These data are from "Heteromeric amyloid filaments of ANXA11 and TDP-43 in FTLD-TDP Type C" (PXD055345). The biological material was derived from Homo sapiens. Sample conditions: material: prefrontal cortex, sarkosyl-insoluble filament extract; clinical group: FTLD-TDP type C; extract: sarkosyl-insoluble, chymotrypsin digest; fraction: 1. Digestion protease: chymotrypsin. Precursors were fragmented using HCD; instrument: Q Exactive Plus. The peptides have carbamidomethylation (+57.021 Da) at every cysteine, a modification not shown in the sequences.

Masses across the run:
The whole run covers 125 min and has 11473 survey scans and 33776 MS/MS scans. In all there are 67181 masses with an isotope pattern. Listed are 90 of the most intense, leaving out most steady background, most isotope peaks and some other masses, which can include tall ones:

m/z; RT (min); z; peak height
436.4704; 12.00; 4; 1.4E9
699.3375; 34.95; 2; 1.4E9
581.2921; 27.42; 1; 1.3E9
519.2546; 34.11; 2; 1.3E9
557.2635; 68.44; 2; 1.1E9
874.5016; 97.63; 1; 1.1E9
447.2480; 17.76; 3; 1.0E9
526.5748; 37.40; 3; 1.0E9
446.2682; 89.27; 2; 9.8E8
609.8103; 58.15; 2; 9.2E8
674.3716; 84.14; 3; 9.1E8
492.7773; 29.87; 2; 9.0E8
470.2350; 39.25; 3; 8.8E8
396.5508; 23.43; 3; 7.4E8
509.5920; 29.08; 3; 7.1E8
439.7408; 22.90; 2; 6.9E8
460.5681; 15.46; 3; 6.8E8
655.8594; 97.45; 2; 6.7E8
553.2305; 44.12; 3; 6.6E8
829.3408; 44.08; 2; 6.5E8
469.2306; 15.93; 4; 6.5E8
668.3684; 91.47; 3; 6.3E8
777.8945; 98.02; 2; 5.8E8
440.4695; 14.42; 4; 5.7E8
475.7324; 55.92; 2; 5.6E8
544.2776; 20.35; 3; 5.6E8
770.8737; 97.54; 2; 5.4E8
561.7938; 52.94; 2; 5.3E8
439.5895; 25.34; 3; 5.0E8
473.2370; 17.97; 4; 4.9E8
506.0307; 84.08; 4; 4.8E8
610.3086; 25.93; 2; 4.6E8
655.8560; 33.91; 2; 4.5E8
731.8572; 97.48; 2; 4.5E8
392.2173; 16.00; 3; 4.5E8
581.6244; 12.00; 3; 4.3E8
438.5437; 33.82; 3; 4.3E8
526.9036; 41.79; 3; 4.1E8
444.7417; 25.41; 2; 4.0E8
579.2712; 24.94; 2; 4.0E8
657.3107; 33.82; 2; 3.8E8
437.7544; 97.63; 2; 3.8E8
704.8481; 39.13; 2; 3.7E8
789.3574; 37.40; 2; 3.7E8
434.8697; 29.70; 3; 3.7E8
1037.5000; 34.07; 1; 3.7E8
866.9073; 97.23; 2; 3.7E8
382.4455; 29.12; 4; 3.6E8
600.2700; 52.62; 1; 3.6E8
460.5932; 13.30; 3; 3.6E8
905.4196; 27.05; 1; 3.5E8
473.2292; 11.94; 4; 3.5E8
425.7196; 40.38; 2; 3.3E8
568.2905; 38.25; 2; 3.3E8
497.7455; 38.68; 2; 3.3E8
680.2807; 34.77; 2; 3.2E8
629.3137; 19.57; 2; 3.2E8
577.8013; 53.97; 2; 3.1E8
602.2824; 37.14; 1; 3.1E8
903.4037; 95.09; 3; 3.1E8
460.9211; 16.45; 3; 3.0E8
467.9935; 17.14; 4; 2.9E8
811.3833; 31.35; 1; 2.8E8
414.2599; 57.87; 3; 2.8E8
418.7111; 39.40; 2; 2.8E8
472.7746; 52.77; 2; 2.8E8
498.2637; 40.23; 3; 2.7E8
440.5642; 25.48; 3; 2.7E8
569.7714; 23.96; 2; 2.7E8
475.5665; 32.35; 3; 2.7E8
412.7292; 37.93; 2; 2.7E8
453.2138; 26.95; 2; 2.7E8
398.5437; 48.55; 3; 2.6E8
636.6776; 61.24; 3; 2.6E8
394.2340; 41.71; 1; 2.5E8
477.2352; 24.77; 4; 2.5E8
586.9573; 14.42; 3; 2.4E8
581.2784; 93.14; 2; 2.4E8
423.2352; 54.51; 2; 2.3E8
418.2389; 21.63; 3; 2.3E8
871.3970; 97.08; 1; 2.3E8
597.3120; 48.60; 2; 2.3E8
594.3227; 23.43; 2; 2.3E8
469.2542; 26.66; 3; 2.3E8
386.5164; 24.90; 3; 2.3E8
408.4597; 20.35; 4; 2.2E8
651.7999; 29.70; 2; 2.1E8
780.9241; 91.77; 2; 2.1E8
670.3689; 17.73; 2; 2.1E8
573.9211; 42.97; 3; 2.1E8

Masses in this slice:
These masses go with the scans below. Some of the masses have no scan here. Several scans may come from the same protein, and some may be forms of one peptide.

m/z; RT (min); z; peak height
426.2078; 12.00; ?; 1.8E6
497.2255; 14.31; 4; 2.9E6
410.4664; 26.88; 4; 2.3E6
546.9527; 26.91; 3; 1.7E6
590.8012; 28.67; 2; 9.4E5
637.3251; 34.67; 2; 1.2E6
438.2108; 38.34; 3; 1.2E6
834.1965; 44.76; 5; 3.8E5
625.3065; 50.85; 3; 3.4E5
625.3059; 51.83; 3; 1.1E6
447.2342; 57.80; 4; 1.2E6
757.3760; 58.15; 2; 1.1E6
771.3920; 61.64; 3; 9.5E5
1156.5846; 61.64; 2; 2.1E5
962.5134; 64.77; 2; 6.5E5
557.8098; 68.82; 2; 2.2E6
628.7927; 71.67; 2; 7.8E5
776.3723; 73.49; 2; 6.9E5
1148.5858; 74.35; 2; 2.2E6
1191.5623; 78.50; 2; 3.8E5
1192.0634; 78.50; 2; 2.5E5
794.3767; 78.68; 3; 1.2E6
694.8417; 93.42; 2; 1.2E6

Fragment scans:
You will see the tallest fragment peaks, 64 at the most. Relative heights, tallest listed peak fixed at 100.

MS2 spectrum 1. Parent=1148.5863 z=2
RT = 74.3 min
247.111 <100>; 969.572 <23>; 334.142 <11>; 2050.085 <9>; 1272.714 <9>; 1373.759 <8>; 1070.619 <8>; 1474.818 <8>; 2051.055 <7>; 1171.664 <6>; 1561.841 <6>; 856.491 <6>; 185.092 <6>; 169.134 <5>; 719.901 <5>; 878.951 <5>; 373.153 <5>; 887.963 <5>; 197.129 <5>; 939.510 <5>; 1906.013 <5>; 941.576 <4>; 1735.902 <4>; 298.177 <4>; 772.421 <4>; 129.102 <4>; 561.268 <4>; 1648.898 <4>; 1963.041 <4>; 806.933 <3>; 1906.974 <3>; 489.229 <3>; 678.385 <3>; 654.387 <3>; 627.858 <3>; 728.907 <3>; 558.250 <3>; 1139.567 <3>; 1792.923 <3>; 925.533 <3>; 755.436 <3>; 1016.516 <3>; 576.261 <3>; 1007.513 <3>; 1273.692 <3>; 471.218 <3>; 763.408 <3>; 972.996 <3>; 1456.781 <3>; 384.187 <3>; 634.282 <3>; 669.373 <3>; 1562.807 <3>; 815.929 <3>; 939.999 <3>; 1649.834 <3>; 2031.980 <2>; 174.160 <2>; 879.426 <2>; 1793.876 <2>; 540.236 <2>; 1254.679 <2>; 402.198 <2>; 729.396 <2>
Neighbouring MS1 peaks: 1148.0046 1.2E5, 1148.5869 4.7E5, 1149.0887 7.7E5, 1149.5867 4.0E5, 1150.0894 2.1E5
Peptide call: PVTVTRTTITTTTTSSSGLGSPM
Posterior probability: 99%
Also possible: -
Protein: Myeloid-associated differentiation marker (MYADM, Q96S97)
What each peak is: a2 = 169.134, int. SP = 185.092, b2 = 197.129, y2 = 247.111, b3 = 298.177, y3 = 334.142, y4-H2O = 373.153, y6 = 561.268, b12-H2O^2 = 627.858, b6 = 654.387, b13-H2O^2 = 678.385, b14-H2O^2 = 728.907, b14-NH3^2 = 729.396, b7 = 755.436, b15-H2O^2 = 772.421, b16-H2O^2 = 815.929, b8 = 856.491, b18-H2O^2 = 887.963, a9 = 941.576, b9 = 969.572, b21-H2O^2 = 1016.516, b10 = 1070.619, precursor-H2O^2 = 1139.567, b11 = 1171.664, b12 = 1272.714, b13 = 1373.759, b14-H2O = 1456.781, b14 = 1474.818, b15 = 1561.841, b17 = 1735.902, b18 = 1792.923, b19 = 1906.013, b20 = 1963.041, b21 = 2050.085

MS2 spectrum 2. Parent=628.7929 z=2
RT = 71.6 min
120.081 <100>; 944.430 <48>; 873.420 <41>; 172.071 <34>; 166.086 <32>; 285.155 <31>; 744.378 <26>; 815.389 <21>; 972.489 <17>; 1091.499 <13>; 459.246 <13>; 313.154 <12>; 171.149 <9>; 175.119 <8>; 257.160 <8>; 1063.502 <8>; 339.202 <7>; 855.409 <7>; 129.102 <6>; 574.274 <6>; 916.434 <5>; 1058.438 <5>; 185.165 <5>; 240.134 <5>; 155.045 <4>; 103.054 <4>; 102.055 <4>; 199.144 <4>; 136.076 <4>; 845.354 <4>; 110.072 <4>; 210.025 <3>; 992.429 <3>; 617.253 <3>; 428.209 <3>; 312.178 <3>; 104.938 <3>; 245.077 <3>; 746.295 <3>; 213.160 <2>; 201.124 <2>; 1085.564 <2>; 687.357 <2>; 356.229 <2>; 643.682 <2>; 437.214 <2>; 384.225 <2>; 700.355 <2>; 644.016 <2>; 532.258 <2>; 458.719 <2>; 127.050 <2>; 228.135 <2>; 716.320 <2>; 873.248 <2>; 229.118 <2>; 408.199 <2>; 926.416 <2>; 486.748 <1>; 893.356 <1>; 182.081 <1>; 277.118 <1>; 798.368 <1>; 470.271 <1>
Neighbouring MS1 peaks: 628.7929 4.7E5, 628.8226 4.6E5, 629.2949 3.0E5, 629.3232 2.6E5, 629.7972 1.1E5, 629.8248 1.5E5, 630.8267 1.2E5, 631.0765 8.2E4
Peptide call: VVDRETDEFF
Posterior probability: 99%
Also possible: -
Protein: Na(+)/H(+) exchange regulatory cofactor NHE-RF1 (NHERF1, O14745)
What each peak is: Imm-E = 102.055, Imm-F = 120.081, y1 = 166.086, a2 = 171.149, b2 = 199.144, int. DE = 245.077, int. EF = 277.118, y2 = 313.154, b7^2 = 408.199, b4 = 470.271, b6 = 700.355, b7-NH3 = 798.368, b7 = 815.389, a8 = 916.434, b8-H2O = 926.416, b8 = 944.430, y8 = 1058.438, a9 = 1063.502, b9 = 1091.499

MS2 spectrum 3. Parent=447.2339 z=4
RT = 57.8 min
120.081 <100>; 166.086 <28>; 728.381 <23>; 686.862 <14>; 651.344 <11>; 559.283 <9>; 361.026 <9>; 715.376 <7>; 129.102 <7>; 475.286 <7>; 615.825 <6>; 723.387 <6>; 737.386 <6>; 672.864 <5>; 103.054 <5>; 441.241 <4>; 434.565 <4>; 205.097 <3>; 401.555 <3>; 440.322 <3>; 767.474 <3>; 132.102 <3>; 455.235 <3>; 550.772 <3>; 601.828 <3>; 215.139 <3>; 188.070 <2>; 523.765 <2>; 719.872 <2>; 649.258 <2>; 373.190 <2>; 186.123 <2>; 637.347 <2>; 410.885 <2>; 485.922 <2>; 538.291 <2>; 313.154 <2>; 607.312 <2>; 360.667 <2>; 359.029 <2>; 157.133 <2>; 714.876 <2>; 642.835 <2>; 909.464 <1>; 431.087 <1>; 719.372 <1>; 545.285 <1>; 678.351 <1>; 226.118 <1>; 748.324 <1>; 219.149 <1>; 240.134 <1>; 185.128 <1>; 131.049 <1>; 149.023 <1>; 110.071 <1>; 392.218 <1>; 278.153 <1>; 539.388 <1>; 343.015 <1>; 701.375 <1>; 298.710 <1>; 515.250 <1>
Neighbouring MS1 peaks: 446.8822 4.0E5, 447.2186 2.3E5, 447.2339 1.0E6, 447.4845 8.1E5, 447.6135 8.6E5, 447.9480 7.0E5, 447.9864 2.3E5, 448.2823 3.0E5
Peptide call: LSHGRSRDHAIAATFF
Posterior probability: 99%
Also possible: -
Protein: Myeloid-associated differentiation marker (MYADM, Q96S97)
What each peak is: Imm-H = 110.071, Imm-F = 120.081, int. AI-CO = 157.133, y1 = 166.086, int. AI = 185.128, y2 = 313.154, b10^3 = 373.190, b11^3 = 410.885, b12^3 = 434.565, b8^2 = 455.235, b9-NH3^2 = 515.250, b9^2 = 523.765, b10-NH3^2 = 550.772, b10^2 = 559.283, b11-NH3^2 = 607.312, b11^2 = 615.825, b12-NH3^2 = 642.835, b12^2 = 651.344, b13-NH3^2 = 678.351, b13^2 = 686.862, b14-H2O^2 = 728.381, b14^2 = 737.386, b8 = 909.464

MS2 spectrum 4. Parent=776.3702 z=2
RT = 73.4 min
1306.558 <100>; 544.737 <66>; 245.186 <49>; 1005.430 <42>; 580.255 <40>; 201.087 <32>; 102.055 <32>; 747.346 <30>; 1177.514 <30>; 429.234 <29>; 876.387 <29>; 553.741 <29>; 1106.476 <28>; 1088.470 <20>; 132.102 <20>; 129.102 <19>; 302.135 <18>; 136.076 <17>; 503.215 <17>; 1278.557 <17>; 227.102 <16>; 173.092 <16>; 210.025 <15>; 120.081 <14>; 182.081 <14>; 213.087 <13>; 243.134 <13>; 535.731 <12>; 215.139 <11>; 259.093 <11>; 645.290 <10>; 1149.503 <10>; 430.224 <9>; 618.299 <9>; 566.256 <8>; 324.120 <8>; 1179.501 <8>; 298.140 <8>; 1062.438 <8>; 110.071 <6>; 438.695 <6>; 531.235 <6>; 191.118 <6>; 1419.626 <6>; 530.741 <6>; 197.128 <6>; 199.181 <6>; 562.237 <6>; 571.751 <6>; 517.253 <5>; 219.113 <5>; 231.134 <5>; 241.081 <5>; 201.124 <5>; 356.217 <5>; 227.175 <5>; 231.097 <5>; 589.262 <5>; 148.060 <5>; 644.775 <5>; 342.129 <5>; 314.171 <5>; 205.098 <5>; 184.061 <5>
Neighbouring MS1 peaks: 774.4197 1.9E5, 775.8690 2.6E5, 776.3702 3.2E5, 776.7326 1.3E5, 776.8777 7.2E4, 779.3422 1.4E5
Peptide call: RLCSTEEETAELL as its M+1 isotope
Posterior probability: 99%
Also possible: -
Protein: Inositol polyphosphate 1-phosphatase (INPP1, P49441)
What each peak is: Imm-E = 102.055, y1 = 132.102, int. TA = 173.092, int. AE = 201.087, int. TE-H2O = 213.087, int. EL-CO = 215.139, y2-H2O = 227.175, int. TE = 231.097, int. EE-H2O = 241.081, int. EL = 243.134, y2 = 245.186, int. EE = 259.093, int. ETA = 302.135, int. AEL = 314.171, y3-H2O = 356.217, b3 = 430.224, b7^2 = 438.695, b8^2 = 503.215, b4 = 517.253, b9-H2O^2 = 544.737, b9^2 = 553.741, b10-H2O^2 = 580.255, b10^2 = 589.262, b5 = 618.299, b11-H2O^2 = 644.775, b6 = 747.346, b7 = 876.387, b8 = 1005.430, b9-H2O = 1088.470, b9 = 1106.476, b10 = 1177.514, a11 = 1278.557, b11 = 1306.558, b12 = 1419.626

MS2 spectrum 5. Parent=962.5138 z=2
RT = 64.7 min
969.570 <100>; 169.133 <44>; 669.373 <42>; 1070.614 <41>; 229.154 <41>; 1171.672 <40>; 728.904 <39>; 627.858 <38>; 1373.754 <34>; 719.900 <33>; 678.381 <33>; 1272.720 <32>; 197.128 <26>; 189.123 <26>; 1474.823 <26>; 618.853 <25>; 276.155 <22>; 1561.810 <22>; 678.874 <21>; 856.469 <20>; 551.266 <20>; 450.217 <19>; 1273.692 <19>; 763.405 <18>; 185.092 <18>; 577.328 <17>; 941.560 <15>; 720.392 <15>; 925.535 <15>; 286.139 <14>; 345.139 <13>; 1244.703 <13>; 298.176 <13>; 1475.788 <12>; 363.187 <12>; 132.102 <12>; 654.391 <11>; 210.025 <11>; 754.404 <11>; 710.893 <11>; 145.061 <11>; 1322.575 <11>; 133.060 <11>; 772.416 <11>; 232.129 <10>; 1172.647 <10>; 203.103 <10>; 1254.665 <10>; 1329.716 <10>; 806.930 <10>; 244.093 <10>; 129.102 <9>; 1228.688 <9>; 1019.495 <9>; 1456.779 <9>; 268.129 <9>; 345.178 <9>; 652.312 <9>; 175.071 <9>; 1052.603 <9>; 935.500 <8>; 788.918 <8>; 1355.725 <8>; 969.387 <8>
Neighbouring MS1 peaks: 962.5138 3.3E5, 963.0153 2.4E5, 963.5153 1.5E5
Against scan 1, this peptide measures about 372.14 Da lighter. The peaks in common include scan 1's b3, b6, b9, b10, b11, b12, b13 and b14. Moved by the same mass: scan 1's y6 to 189.123 (y2 here).
Peptide call: PVTVTRTTITTTTTSSSGL
Posterior probability: 99%
Also possible: -
Protein: Myeloid-associated differentiation marker (MYADM, Q96S97)
What each peak is: y1 = 132.102, int. SG = 145.061, a2 = 169.133, int. SS = 175.071, int. TT-H2O = 185.092, y2 = 189.123, b2 = 197.128, int. TT = 203.103, y3 = 276.155, b3 = 298.176, y4-H2O = 345.178, y4 = 363.187, y5 = 450.217, y6 = 551.266, b11-H2O^2 = 577.328, b12-H2O^2 = 627.858, y7 = 652.312, b6 = 654.391, b13-H2O^2 = 678.381, b13-NH3^2 = 678.874, b14-H2O^2 = 728.904, b15-H2O^2 = 772.416, b9 = 969.570, b10-H2O = 1052.603, b10 = 1070.614, b11 = 1171.672, b12 = 1272.720, b13 = 1373.754, b14-H2O = 1456.779, b14 = 1474.823

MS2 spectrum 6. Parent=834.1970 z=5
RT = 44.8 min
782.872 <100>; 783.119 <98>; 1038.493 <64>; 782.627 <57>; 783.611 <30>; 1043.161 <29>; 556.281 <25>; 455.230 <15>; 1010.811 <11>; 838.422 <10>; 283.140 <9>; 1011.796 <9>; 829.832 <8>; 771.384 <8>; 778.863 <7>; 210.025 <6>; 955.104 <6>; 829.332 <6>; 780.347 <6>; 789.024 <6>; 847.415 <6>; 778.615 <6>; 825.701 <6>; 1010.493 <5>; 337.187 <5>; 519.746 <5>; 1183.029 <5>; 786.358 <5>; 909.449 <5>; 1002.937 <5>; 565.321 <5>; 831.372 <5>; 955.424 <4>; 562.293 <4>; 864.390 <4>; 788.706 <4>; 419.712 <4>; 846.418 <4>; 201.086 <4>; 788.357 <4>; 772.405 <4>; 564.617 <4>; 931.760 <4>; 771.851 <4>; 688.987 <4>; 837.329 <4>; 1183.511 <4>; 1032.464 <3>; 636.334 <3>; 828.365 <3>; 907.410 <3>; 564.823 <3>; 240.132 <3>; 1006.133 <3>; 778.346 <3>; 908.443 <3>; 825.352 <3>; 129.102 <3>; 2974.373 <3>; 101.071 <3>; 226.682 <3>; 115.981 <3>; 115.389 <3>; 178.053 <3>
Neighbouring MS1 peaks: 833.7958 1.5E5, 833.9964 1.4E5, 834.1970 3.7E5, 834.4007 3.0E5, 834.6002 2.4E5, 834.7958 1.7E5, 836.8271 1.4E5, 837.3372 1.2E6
Peptide call: RAQEAPGQAEPPAAAEVQGAGN(deam)ENEPREADKSHPEQREL as its M+2 isotope
Posterior probability: 40%
Also possible: RAQEAPGQAEPPAAAEVQGAGNEN(deam)EPREADKSHPEQREL as its M+2 isotope, probability 30%; RAQEAPGQAEPPAAAEVQ(deam)GAGNENEPREADKSHPEQREL as its M+2 isotope, probability 10%; RAQEAPGQAEPPAAAEVQGAGNENEPREADKSHPEQREL as its M+3 isotope, probability 5%
Protein: Na(+)/H(+) exchange regulatory cofactor NHE-RF1 (NHERF1, O14745)
What each peak is for the leading candidate: Imm-Q = 101.071, int. PAA = 240.132, int. PGQ = 283.140, int. PPAA = 337.187, b8^2 = 419.712, b9^2 = 455.230, b10^2 = 519.746, b5 = 556.281, y9^2 = 562.293, y14^3 = 564.617, b16-H2O^2 = 778.863, y21^3 = 788.706, y22^3 = 831.372, b8 = 838.422, y14^2 = 846.418, y24^3 = 907.410, y7 = 908.443, b9 = 909.449, a10 = 1010.493, y28^3 = 1010.811, b10 = 1038.493, y29^3 = 1043.161

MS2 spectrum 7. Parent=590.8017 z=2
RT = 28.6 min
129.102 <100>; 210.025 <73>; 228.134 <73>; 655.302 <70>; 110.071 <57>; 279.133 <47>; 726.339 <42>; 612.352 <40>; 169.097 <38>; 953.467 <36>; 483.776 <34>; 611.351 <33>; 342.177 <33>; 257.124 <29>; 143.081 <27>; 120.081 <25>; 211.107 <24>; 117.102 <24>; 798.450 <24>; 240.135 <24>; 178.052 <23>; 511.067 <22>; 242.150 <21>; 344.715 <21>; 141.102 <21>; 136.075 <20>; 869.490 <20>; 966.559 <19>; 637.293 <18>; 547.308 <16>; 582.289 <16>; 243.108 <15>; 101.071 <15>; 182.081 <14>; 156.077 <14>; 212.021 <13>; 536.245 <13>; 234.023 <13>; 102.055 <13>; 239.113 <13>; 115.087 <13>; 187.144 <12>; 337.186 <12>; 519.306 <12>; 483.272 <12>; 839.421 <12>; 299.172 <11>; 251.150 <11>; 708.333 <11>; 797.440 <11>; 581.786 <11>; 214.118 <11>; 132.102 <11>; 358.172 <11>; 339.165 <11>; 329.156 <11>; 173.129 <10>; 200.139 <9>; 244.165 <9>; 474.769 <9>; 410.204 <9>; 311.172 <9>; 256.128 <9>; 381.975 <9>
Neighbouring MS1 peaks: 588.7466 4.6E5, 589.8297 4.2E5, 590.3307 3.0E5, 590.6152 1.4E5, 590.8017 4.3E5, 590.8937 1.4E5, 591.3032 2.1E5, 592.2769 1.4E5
Peptide call: VQNLAPAETHT
Posterior probability: 99%
Also possible: -
Protein: Inositol polyphosphate 1-phosphatase (INPP1, P49441)
What each peak is: Imm-Q = 101.071, y1-H2O = 102.055, Imm-H = 110.071, a2 = 200.139, b2-NH3 = 211.107, b2 = 228.134, y2-H2O = 239.113, int. APA = 240.135, y2 = 257.124, int. NLA = 299.172, b3 = 342.177, y3 = 358.172, int. PAETH = 536.245, precursor-NH3^2 = 582.289, y6-H2O = 637.293, y6 = 655.302, y7-H2O = 708.333, y7 = 726.339, y8 = 839.421, y9 = 953.467

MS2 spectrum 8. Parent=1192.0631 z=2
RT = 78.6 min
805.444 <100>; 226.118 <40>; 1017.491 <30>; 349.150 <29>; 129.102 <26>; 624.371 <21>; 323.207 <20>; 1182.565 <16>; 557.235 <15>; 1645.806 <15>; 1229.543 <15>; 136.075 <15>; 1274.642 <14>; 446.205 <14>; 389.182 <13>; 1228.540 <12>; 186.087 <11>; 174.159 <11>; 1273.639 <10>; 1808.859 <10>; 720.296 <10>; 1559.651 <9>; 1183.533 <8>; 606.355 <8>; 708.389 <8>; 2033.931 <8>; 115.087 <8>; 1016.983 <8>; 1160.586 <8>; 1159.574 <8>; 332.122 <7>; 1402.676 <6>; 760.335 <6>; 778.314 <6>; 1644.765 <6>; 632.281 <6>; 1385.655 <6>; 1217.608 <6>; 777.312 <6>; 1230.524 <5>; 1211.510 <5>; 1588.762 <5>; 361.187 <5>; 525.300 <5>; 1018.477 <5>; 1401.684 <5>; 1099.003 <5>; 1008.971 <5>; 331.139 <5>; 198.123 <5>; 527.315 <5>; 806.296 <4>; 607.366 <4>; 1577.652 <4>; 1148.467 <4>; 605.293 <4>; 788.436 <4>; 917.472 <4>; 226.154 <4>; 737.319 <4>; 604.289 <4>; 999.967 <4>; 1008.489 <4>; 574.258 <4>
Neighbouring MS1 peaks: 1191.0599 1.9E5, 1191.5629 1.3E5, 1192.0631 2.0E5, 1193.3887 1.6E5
Peptide call: QGYPQYGWQGGPQ(deam)EPPKTTVY as its M+1 isotope
Posterior probability: 90%
Also possible: -
Protein: Cysteine-rich and transmembrane domain-containing protein 1 (CYSTM1, Q9H1C7)
What each peak is: Imm-Y = 136.075, b2 = 186.087, int. PQ-CO = 198.123, int. PQ = 226.118, int. PK = 226.154, int. PPK = 323.207, b3-H2O = 331.139, b3-NH3 = 332.122, b3 = 349.150, int. YPQ = 389.182, b4 = 446.205, int. PPKTT = 525.300, int. PKTTV = 527.315, b5-NH3 = 557.235, b5 = 574.258, int. PPKTTV = 624.371, int. PQYGW = 632.281, y6 = 708.389, b6-NH3 = 720.296, b6 = 737.319, int. PQYGWQ = 760.335, b7-NH3 = 777.312, b7-NH3 iso1 = 778.314, y7 = 805.444, y8-NH3 = 917.472, y18-H2O^2 = 1008.489, y18-NH3^2 = 1008.971, y18^2 = 1017.491, y19^2 = 1099.003, b10-NH3 = 1148.467, y10 = 1160.586, precursor-H2O^2 = 1182.565, y11 = 1217.608, y12 = 1274.642, y13-NH3 = 1385.655, y13 = 1402.676, b14-H2O = 1559.651, b14 = 1577.652, y14 = 1588.762, y15 = 1645.806, y16 = 1808.859, y18 = 2033.931

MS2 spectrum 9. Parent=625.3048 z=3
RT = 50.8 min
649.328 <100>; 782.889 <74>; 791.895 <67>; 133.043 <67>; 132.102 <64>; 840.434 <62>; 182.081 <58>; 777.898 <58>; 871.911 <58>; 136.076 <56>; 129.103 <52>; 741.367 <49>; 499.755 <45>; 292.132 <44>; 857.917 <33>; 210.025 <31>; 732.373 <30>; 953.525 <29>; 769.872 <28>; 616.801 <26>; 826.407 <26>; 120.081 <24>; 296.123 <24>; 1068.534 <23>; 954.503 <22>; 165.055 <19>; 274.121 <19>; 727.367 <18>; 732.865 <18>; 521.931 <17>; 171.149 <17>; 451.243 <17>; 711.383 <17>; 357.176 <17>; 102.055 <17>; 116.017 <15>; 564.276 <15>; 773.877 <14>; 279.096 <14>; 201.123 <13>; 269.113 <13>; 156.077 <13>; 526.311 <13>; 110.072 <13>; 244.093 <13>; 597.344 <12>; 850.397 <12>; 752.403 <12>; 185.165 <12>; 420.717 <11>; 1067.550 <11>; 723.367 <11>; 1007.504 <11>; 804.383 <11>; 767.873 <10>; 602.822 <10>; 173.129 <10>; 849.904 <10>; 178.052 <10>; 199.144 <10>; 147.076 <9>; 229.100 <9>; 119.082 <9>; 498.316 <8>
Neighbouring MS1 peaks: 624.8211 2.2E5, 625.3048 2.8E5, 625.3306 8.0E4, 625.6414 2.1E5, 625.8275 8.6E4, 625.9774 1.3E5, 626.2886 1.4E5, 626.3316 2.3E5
Peptide call: VVEDQRRDELGPSTCL
Posterior probability: 99%
Also possible: -
Protein: Cysteine-rich and transmembrane domain-containing protein 1 (CYSTM1, Q9H1C7)
What each peak is: Imm-E = 102.055, y1 = 132.102, Imm-C(cam) = 133.043, a2 = 171.149, b2 = 199.144, y2-H2O = 274.121, y2 = 292.132, b8^2 = 499.755, b9^2 = 564.276, b11^2 = 649.328, b6 = 727.367, b13-H2O^2 = 732.373, b13-NH3^2 = 732.865, b13^2 = 741.367, b14-H2O^2 = 782.889, b14^2 = 791.895, b15^2 = 871.911

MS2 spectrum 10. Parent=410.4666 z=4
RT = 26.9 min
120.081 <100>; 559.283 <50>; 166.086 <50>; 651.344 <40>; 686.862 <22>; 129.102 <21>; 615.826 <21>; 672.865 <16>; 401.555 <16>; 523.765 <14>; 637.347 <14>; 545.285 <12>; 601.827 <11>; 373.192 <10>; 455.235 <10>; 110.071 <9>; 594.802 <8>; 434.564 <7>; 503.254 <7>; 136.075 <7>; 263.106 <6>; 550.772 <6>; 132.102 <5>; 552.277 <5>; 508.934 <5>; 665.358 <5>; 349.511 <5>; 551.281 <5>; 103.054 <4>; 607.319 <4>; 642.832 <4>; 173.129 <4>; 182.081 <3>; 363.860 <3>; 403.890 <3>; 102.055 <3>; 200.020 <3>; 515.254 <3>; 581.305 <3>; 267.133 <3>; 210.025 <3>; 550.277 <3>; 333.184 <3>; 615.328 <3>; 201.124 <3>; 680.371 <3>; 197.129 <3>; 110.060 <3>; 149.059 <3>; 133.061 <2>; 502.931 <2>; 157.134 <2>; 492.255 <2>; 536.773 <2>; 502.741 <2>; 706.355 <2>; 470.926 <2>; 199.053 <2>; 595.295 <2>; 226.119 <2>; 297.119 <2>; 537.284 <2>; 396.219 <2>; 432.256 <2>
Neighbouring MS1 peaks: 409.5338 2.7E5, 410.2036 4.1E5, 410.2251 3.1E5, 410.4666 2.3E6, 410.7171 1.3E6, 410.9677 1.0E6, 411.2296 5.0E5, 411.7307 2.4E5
Against scan 3, the neutral mass is about 147.07 Da lighter. Recurring here: scan 3's b9^2, b10^2, b10^3, b11^2, b12^2, b12^3, b13^2 and y1.
Peptide call: LSHGRSRDHAIAATF
Posterior probability: 99%
Also possible: -
Protein: Myeloid-associated differentiation marker (MYADM, Q96S97)
What each peak is: Imm-H = 110.071, Imm-F = 120.081, y1 = 166.086, a2 = 173.129, b2 = 201.124, y2 = 267.133, b9^3 = 349.511, b10^3 = 373.192, b12^3 = 434.564, b8^2 = 455.235, y9-H2O^2 = 492.255, b9-NH3^2 = 515.254, b9^2 = 523.765, b10-H2O^2 = 550.277, b10-NH3^2 = 550.772, b10^2 = 559.283, b11^2 = 615.826, b12-NH3^2 = 642.832, b12^2 = 651.344, b13^2 = 686.862

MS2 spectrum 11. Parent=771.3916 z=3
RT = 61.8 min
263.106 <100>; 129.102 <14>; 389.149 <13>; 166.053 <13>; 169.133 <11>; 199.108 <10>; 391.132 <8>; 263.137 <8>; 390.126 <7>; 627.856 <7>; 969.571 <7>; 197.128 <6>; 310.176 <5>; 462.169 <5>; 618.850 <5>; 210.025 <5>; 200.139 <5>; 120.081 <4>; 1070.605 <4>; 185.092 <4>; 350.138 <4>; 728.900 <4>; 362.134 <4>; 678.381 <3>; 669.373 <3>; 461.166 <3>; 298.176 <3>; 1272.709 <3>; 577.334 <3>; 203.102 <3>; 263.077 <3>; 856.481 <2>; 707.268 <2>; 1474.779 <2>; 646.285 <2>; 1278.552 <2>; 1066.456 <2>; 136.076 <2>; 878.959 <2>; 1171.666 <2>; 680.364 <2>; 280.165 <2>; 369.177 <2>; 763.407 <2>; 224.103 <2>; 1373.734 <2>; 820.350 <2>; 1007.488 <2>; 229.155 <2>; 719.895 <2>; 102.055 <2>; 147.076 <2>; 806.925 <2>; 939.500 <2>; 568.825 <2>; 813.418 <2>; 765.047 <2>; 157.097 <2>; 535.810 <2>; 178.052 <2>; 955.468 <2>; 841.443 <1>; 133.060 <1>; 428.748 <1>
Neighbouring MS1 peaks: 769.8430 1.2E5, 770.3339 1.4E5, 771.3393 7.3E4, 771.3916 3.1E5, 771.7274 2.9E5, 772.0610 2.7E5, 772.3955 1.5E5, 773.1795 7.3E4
Against scan 1, the neutral mass is about 15.99 Da heavier. Recurring here: that scan's b2, b3, b8, b9, b11 and b12. Shifted by that mass: that scan's y2 to 263.106, y3 to 350.138.
Peptide call: PVTVTRTTITTTTTSSSGLGSPM(ox)
Posterior probability: 90%
Also possible: -
Protein: Myeloid-associated differentiation marker (MYADM, Q96S97)
What each peak is: y1-CH4SO = 102.055, int. SP-CO = 157.097, y1 = 166.053, a2 = 169.133, int. SP = 185.092, b2 = 197.128, y2-CH4SO = 199.108, int. TT = 203.102, y2 = 263.106, b3-H2O = 280.165, b3 = 298.176, y3 = 350.138, y4-H2O = 389.149, b8^2 = 428.748, b10^2 = 535.810, b11-H2O^2 = 577.334, b12-H2O^2 = 627.856, y7-H2O = 646.285, b13-H2O^2 = 678.381, b14-H2O^2 = 728.900, y9-H2O = 820.350, b8 = 856.481, b9 = 969.571, b11 = 1171.666, b12 = 1272.709

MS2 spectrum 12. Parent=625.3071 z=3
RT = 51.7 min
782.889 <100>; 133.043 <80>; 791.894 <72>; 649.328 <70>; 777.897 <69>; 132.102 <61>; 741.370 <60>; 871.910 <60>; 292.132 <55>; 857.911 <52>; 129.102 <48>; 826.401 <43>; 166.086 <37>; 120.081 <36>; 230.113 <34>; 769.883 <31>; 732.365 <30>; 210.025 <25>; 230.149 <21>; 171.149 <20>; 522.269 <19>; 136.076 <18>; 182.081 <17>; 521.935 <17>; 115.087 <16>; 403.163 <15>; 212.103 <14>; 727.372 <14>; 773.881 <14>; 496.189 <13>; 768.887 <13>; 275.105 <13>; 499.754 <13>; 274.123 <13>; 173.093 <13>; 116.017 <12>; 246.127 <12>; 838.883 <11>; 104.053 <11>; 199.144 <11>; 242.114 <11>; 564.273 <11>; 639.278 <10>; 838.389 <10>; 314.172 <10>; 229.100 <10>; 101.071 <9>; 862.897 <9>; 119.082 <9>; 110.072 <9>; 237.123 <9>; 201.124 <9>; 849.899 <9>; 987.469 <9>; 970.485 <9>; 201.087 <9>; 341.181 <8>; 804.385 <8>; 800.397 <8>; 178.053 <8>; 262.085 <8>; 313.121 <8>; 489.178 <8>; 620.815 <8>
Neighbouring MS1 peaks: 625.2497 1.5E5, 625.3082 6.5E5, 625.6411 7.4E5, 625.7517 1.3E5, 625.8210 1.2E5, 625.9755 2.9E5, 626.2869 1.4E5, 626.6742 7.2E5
Same precursor as scan 9. The peaks in common include scan 9's b8^2, b9^2, b11^2, b13^2, b14^2, b15^2, y1 and y2.
Peptide call: VVEDQRRDELGPSTCL
Posterior probability: 99%
Also possible: -
Protein: Cysteine-rich and transmembrane domain-containing protein 1 (CYSTM1, Q9H1C7)
What each peak is: Imm-Q = 101.071, y1 = 132.102, Imm-C(cam) = 133.043, a2 = 171.149, b2 = 199.144, int. GPS = 242.114, int. TC = 262.085, y2-H2O = 274.123, y2 = 292.132, b8^2 = 499.754, b9^2 = 564.273, b10^2 = 620.815, b11^2 = 649.328, b6 = 727.372, b13-H2O^2 = 732.365, b13^2 = 741.370, b14-H2O^2 = 782.889, b14^2 = 791.894, y14^2 = 838.389, b15-H2O^2 = 862.897, b15^2 = 871.910

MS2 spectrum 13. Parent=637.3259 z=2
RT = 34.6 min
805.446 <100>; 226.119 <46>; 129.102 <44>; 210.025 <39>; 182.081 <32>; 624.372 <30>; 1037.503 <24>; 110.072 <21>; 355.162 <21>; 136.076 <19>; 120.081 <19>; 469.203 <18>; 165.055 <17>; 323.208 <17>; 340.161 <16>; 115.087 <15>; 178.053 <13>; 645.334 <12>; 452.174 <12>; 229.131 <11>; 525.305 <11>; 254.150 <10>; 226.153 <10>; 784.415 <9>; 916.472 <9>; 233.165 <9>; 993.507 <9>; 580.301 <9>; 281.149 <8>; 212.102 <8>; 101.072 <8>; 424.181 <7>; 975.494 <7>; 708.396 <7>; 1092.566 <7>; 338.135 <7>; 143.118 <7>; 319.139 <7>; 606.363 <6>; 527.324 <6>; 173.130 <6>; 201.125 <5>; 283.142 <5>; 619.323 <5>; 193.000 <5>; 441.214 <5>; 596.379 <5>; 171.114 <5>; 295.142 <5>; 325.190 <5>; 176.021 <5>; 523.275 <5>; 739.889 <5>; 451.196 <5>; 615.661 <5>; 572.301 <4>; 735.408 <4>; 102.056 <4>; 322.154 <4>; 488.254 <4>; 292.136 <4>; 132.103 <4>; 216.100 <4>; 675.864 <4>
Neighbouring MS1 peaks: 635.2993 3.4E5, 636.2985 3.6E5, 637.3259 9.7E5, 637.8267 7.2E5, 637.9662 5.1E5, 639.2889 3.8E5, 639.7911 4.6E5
Peptide call: GGPQEPPKTTVY
Posterior probability: 99%
Also possible: -
Protein: Cysteine-rich and transmembrane domain-containing protein 1 (CYSTM1, Q9H1C7)
What each peak is: Imm-Q = 101.072, Imm-E = 102.056, Imm-Y = 136.076, y1 = 182.081, b3 = 212.102, y2 = 281.149, int. GPQ = 283.142, b4-H2O = 322.154, int. PPK = 323.208, b4 = 340.161, int. PQE = 355.162, b5-H2O = 451.196, b5-NH3 = 452.174, b5 = 469.203, b10-H2O^2 = 488.254, int. PPKTT = 525.305, y10^2 = 580.301, int. PPKTTV = 624.372, y6 = 708.396, y7 = 805.446, y8-H2O = 916.472, b10-H2O = 975.494, b10 = 993.507, b11 = 1092.566

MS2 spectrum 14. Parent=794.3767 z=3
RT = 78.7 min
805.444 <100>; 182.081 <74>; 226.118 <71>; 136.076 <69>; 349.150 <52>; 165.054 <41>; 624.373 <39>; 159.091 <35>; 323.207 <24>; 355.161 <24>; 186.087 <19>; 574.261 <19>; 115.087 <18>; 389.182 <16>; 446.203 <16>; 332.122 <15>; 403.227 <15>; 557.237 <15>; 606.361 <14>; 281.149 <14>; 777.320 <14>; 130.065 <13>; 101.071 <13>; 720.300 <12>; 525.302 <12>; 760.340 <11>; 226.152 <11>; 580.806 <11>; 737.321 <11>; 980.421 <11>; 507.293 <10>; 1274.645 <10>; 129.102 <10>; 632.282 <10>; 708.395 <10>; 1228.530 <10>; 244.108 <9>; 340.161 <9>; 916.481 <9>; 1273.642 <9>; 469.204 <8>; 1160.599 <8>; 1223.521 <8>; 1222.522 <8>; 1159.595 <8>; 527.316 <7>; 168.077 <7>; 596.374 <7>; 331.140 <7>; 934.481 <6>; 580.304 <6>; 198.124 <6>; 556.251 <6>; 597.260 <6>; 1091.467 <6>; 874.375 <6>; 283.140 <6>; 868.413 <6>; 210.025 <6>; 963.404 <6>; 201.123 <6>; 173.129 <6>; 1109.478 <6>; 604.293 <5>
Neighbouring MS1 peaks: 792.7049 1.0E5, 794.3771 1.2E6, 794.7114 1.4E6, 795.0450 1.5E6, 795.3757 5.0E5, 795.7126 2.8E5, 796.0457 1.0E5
Relative to scan 13, this peptide measures about 1107.47 Da heavier. Recurring here: scan 13's y1, y2, y6, y7 and y10^2.
Peptide call: QGYPQYGWQGGPQEPPKTTVY
Posterior probability: 99%
Also possible: -
Protein: Cysteine-rich and transmembrane domain-containing protein 1 (CYSTM1, Q9H1C7)
What each peak is: a1 = 101.071, Imm-Y = 136.076, Imm-W = 159.091, b2-H2O = 168.077, int. TV-CO = 173.129, y1 = 182.081, b2 = 186.087, int. PQ-CO = 198.124, int. TV = 201.123, int. PQ = 226.118, int. GW = 244.108, y2 = 281.149, int. GPQ = 283.140, int. PPK = 323.207, b3-H2O = 331.140, b3-NH3 = 332.122, int. QGGP = 340.161, b3 = 349.150, int. PQE = 355.161, int. YPQ = 389.182, y7^2 = 403.227, b4 = 446.203, int. PPKTT = 525.302, int. PKTTV = 527.316, b5-H2O = 556.251, b5-NH3 = 557.237, b5 = 574.261, y10^2 = 580.304, int. PPKTTV = 624.373, int. PQYGW = 632.282, y6 = 708.395, b6-NH3 = 720.300, b6 = 737.321, int. PQYGWQ = 760.340, b7-NH3 = 777.320, y7 = 805.444, y8-H2O = 916.481, y8 = 934.481, b8-NH3 = 963.404, b8 = 980.421, b9-NH3 = 1091.467, y10 = 1159.595, y10 iso1 = 1160.599, b11 = 1222.522, b11 iso1 = 1223.521, y12 = 1273.642, y12 iso1 = 1274.645

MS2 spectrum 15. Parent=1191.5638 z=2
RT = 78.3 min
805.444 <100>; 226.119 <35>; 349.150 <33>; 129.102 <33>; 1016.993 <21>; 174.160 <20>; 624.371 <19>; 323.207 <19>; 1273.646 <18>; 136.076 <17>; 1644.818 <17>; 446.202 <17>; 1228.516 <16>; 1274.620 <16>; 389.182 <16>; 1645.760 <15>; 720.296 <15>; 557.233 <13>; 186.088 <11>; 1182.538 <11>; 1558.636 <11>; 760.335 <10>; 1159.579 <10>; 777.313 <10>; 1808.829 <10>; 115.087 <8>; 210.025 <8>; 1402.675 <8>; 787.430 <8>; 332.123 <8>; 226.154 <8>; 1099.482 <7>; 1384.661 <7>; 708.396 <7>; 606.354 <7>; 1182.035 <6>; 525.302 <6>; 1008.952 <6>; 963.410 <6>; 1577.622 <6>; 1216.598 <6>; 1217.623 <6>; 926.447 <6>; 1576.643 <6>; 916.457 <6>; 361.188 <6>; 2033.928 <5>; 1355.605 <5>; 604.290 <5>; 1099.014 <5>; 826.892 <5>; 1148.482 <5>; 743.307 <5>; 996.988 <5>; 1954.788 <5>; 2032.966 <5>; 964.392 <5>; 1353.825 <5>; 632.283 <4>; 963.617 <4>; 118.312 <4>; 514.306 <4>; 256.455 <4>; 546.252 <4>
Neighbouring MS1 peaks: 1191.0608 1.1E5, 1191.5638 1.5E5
Peptide call: QGYPQYGWQGGPQEPPKTTVY as its M+1 isotope
Posterior probability: 90%
Also possible: -
Protein: Cysteine-rich and transmembrane domain-containing protein 1 (CYSTM1, Q9H1C7)
What each peak is: Imm-Y = 136.076, b2 = 186.088, int. PQ = 226.119, int. PK = 226.154, int. PPK = 323.207, b3-NH3 = 332.123, b3 = 349.150, int. YPQ = 389.182, b4 = 446.202, int. PPKTT = 525.302, b5-NH3 = 557.233, int. PPKTTV = 624.371, int. PQYGW = 632.283, y6 = 708.396, b6-NH3 = 720.296, int. PQYGWQ = 760.335, b7-NH3 = 777.313, y7-H2O = 787.430, y7 = 805.444, b8-NH3 = 963.410, y18^2 = 1016.993, b10-NH3 = 1148.482, y10 = 1159.579, precursor-H2O^2 = 1182.035, precursor-NH3^2 = 1182.538, y11 = 1216.598, y12 = 1273.646, y13-NH3 = 1384.661, y15 = 1644.818, y18 = 2032.966

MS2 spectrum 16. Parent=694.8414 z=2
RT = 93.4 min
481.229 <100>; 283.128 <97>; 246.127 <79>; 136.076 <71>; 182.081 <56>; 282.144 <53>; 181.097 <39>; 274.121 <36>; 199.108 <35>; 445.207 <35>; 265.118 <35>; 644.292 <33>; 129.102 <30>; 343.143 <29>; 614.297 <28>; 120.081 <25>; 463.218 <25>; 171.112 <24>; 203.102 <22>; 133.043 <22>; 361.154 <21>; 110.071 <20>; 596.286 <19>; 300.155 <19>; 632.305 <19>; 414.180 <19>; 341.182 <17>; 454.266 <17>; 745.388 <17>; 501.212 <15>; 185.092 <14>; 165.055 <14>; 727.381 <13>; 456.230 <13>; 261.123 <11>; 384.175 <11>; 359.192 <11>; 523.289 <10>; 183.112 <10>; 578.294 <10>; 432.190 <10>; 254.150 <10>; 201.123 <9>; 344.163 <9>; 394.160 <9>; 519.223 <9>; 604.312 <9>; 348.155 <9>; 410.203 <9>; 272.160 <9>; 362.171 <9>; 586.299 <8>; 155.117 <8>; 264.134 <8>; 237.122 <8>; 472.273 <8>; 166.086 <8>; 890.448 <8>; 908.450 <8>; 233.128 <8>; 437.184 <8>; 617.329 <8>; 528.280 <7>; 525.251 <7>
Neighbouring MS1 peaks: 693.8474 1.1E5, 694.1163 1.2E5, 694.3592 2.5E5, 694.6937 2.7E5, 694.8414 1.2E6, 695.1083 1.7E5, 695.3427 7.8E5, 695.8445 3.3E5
Peptide call: CLSASIIYPTTY
Posterior probability: 99%
Also possible: -
Protein: Myeloid-associated differentiation marker (MYADM, Q96S97)
What each peak is: a1 = 133.043, Imm-Y = 136.076, int. PT-CO = 171.112, int. PT-H2O = 181.097, y1 = 182.081, int. LS-H2O = 183.112, int. TT-H2O = 185.092, int. PT = 199.108, int. LS = 201.123, int. TT = 203.102, int. YP-CO = 233.128, a2 = 246.127, int. LSA-H2O = 254.150, int. YP = 261.123, y2-H2O = 265.118, int. LSA = 272.160, b2 = 274.121, int. PTT-H2O = 282.144, y2 = 283.128, int. PTT = 300.155, b3-H2O = 343.143, int. LSAS = 359.192, b3 = 361.154, int. YPT = 362.171, y3 = 384.175, b4-H2O = 414.180, b4 = 432.190, y4-H2O = 463.218, y4 = 481.229, b5-H2O = 501.212, b5 = 519.223, a6 = 604.312, b6-H2O = 614.297, b6 = 632.305, y5 = 644.292, b7-H2O = 727.381, b7 = 745.388, b8-H2O = 890.448, b8 = 908.450

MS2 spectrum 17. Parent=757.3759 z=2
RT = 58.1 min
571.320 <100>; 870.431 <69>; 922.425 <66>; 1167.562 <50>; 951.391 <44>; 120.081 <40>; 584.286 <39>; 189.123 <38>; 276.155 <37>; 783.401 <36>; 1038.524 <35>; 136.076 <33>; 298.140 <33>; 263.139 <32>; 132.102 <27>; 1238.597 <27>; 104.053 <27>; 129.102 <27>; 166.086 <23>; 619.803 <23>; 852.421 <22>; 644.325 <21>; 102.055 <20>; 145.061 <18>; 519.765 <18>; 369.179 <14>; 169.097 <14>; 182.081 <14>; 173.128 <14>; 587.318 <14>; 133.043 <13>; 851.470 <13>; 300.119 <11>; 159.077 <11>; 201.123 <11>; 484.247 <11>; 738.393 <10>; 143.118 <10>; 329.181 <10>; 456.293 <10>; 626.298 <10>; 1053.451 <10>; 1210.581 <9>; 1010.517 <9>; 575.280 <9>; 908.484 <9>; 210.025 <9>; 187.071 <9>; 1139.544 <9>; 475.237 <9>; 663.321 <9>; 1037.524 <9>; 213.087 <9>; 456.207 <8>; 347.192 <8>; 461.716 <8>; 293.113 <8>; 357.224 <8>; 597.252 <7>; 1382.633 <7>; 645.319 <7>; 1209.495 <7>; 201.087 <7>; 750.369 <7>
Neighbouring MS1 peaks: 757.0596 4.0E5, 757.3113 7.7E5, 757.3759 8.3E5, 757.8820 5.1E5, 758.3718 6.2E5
Peptide call: IRSVDPDSPAEASGL
Posterior probability: 99%
Also possible: -
Protein: Na(+)/H(+) exchange regulatory cofactor NHE-RF1 (NHERF1, O14745)
What each peak is: Imm-E = 102.055, y1 = 132.102, int. SG = 145.061, int. AS = 159.077, int. PA = 169.097, y2 = 189.123, int. AE = 201.087, int. DP = 213.087, y3 = 276.155, int. PAE = 298.140, int. PDS = 300.119, y4-H2O = 329.181, y4 = 347.192, b3 = 357.224, int. PAEA = 369.179, int. PAEAS = 456.207, b4 = 456.293, b9-H2O^2 = 475.237, b9^2 = 484.247, b10^2 = 519.765, b5 = 571.320, b11-H2O^2 = 575.280, b11^2 = 584.286, int. PDSPAE = 597.252, b12^2 = 619.803, y7 = 644.325, b13^2 = 663.321, b7 = 783.401, b8-H2O = 852.421, b8 = 870.431, b10 = 1038.524, b11 = 1167.562, b12 = 1238.597

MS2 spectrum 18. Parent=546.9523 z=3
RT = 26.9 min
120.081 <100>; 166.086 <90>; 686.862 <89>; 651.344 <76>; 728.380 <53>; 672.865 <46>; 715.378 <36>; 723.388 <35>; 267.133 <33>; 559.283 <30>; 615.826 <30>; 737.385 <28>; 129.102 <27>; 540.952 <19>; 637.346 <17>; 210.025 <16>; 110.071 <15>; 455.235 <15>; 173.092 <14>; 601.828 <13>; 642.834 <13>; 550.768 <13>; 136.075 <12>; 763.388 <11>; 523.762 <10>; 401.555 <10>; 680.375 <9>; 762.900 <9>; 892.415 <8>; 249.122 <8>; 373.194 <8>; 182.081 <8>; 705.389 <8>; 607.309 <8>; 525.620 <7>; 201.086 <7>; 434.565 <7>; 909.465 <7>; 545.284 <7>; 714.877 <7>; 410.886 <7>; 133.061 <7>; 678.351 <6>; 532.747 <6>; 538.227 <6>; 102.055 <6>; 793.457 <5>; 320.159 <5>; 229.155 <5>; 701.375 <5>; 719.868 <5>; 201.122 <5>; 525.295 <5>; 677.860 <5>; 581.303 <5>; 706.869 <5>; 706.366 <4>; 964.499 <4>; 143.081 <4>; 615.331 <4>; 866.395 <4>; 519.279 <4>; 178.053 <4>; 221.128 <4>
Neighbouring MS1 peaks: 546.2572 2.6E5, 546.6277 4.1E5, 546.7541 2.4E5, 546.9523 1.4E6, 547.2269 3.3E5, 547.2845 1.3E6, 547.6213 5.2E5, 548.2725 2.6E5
Same neutral mass as scan 10, at another charge and at about the same time. Recurring here: that scan's b8^2, b9^2, b10^2, b11^2, b12^2, b13^2, y1 and y2.
Peptide call: LSHGRSRDHAIAATF
Posterior probability: 99%
Also possible: -
Protein: Myeloid-associated differentiation marker (MYADM, Q96S97)
What each peak is: Imm-H = 110.071, Imm-F = 120.081, int. AA = 143.081, y1 = 166.086, int. AT = 173.092, b2 = 201.122, y2-H2O = 249.122, y2 = 267.133, y3-H2O = 320.159, b8^2 = 455.235, b9^2 = 523.762, precursor-H2O^3 = 540.952, b10-NH3^2 = 550.768, b10^2 = 559.283, b11-NH3^2 = 607.309, b11^2 = 615.826, b12-NH3^2 = 642.834, b12^2 = 651.344, b13-H2O^2 = 677.860, b13-NH3^2 = 678.351, b13^2 = 686.862, y13^2 = 719.868, b14-H2O^2 = 728.380, b14^2 = 737.385, y14^2 = 763.388, b8 = 909.465

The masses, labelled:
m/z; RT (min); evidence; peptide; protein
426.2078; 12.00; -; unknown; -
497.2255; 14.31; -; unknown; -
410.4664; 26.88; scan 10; LSHGRSRDHAIAATF; MYADM
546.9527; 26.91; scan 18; LSHGRSRDHAIAATF; MYADM
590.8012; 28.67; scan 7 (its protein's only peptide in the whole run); VQNLAPAETHT; INPP1 (rests on one peptide)
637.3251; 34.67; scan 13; GGPQEPPKTTVY; CYSTM1
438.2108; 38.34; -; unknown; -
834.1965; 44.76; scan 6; RAQEAPGQAEPPAAAEVQGAGN(deam)ENEPREADKSHPEQREL as its M+2 isotope (uncertain); NHERF1
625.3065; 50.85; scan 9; VVEDQRRDELGPSTCL; CYSTM1
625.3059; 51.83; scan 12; VVEDQRRDELGPSTCL; CYSTM1
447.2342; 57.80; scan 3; LSHGRSRDHAIAATFF; MYADM
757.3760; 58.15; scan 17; IRSVDPDSPAEASGL; NHERF1
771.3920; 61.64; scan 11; PVTVTRTTITTTTTSSSGLGSPM(ox); MYADM
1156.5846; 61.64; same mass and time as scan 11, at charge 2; PVTVTRTTITTTTTSSSGLGSPM(ox); MYADM
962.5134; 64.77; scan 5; PVTVTRTTITTTTTSSSGL; MYADM
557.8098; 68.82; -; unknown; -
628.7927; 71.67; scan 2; VVDRETDEFF; NHERF1
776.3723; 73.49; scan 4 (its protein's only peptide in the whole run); RLCSTEEETAELL as its M+1 isotope; INPP1 (rests on one peptide)
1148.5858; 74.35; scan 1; PVTVTRTTITTTTTSSSGLGSPM; MYADM
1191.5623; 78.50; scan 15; QGYPQYGWQGGPQEPPKTTVY as its M+1 isotope; CYSTM1
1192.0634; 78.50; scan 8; QGYPQYGWQGGPQ(deam)EPPKTTVY as its M+1 isotope; CYSTM1
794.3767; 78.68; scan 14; QGYPQYGWQGGPQEPPKTTVY; CYSTM1
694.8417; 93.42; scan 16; CLSASIIYPTTY; MYADM

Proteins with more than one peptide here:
- Scans 1, 3, 5, 10, 11, 16 and 18: 5 peptides of Myeloid-associated differentiation marker (MYADM, Q96S97). These scans cover residues 2-24, 113-124 and 128-143 of its 322 residues.
- Scans 2, 6 and 17: 3 peptides of Na(+)/H(+) exchange regulatory cofactor NHE-RF1 (NHERF1, O14745). These scans cover residues 112-150, 179-193 and 230-239 of its 358 residues.
- Scans 4 and 7: 2 peptides of Inositol polyphosphate 1-phosphatase (INPP1, P49441). These scans cover residues 95-107 and 389-399 of its 399 residues.
- Scans 8, 9, 12, 13, 14 and 15: 3 peptides of Cysteine-rich and transmembrane domain-containing protein 1 (CYSTM1, Q9H1C7). These scans cover residues 44-80 of its 97 residues.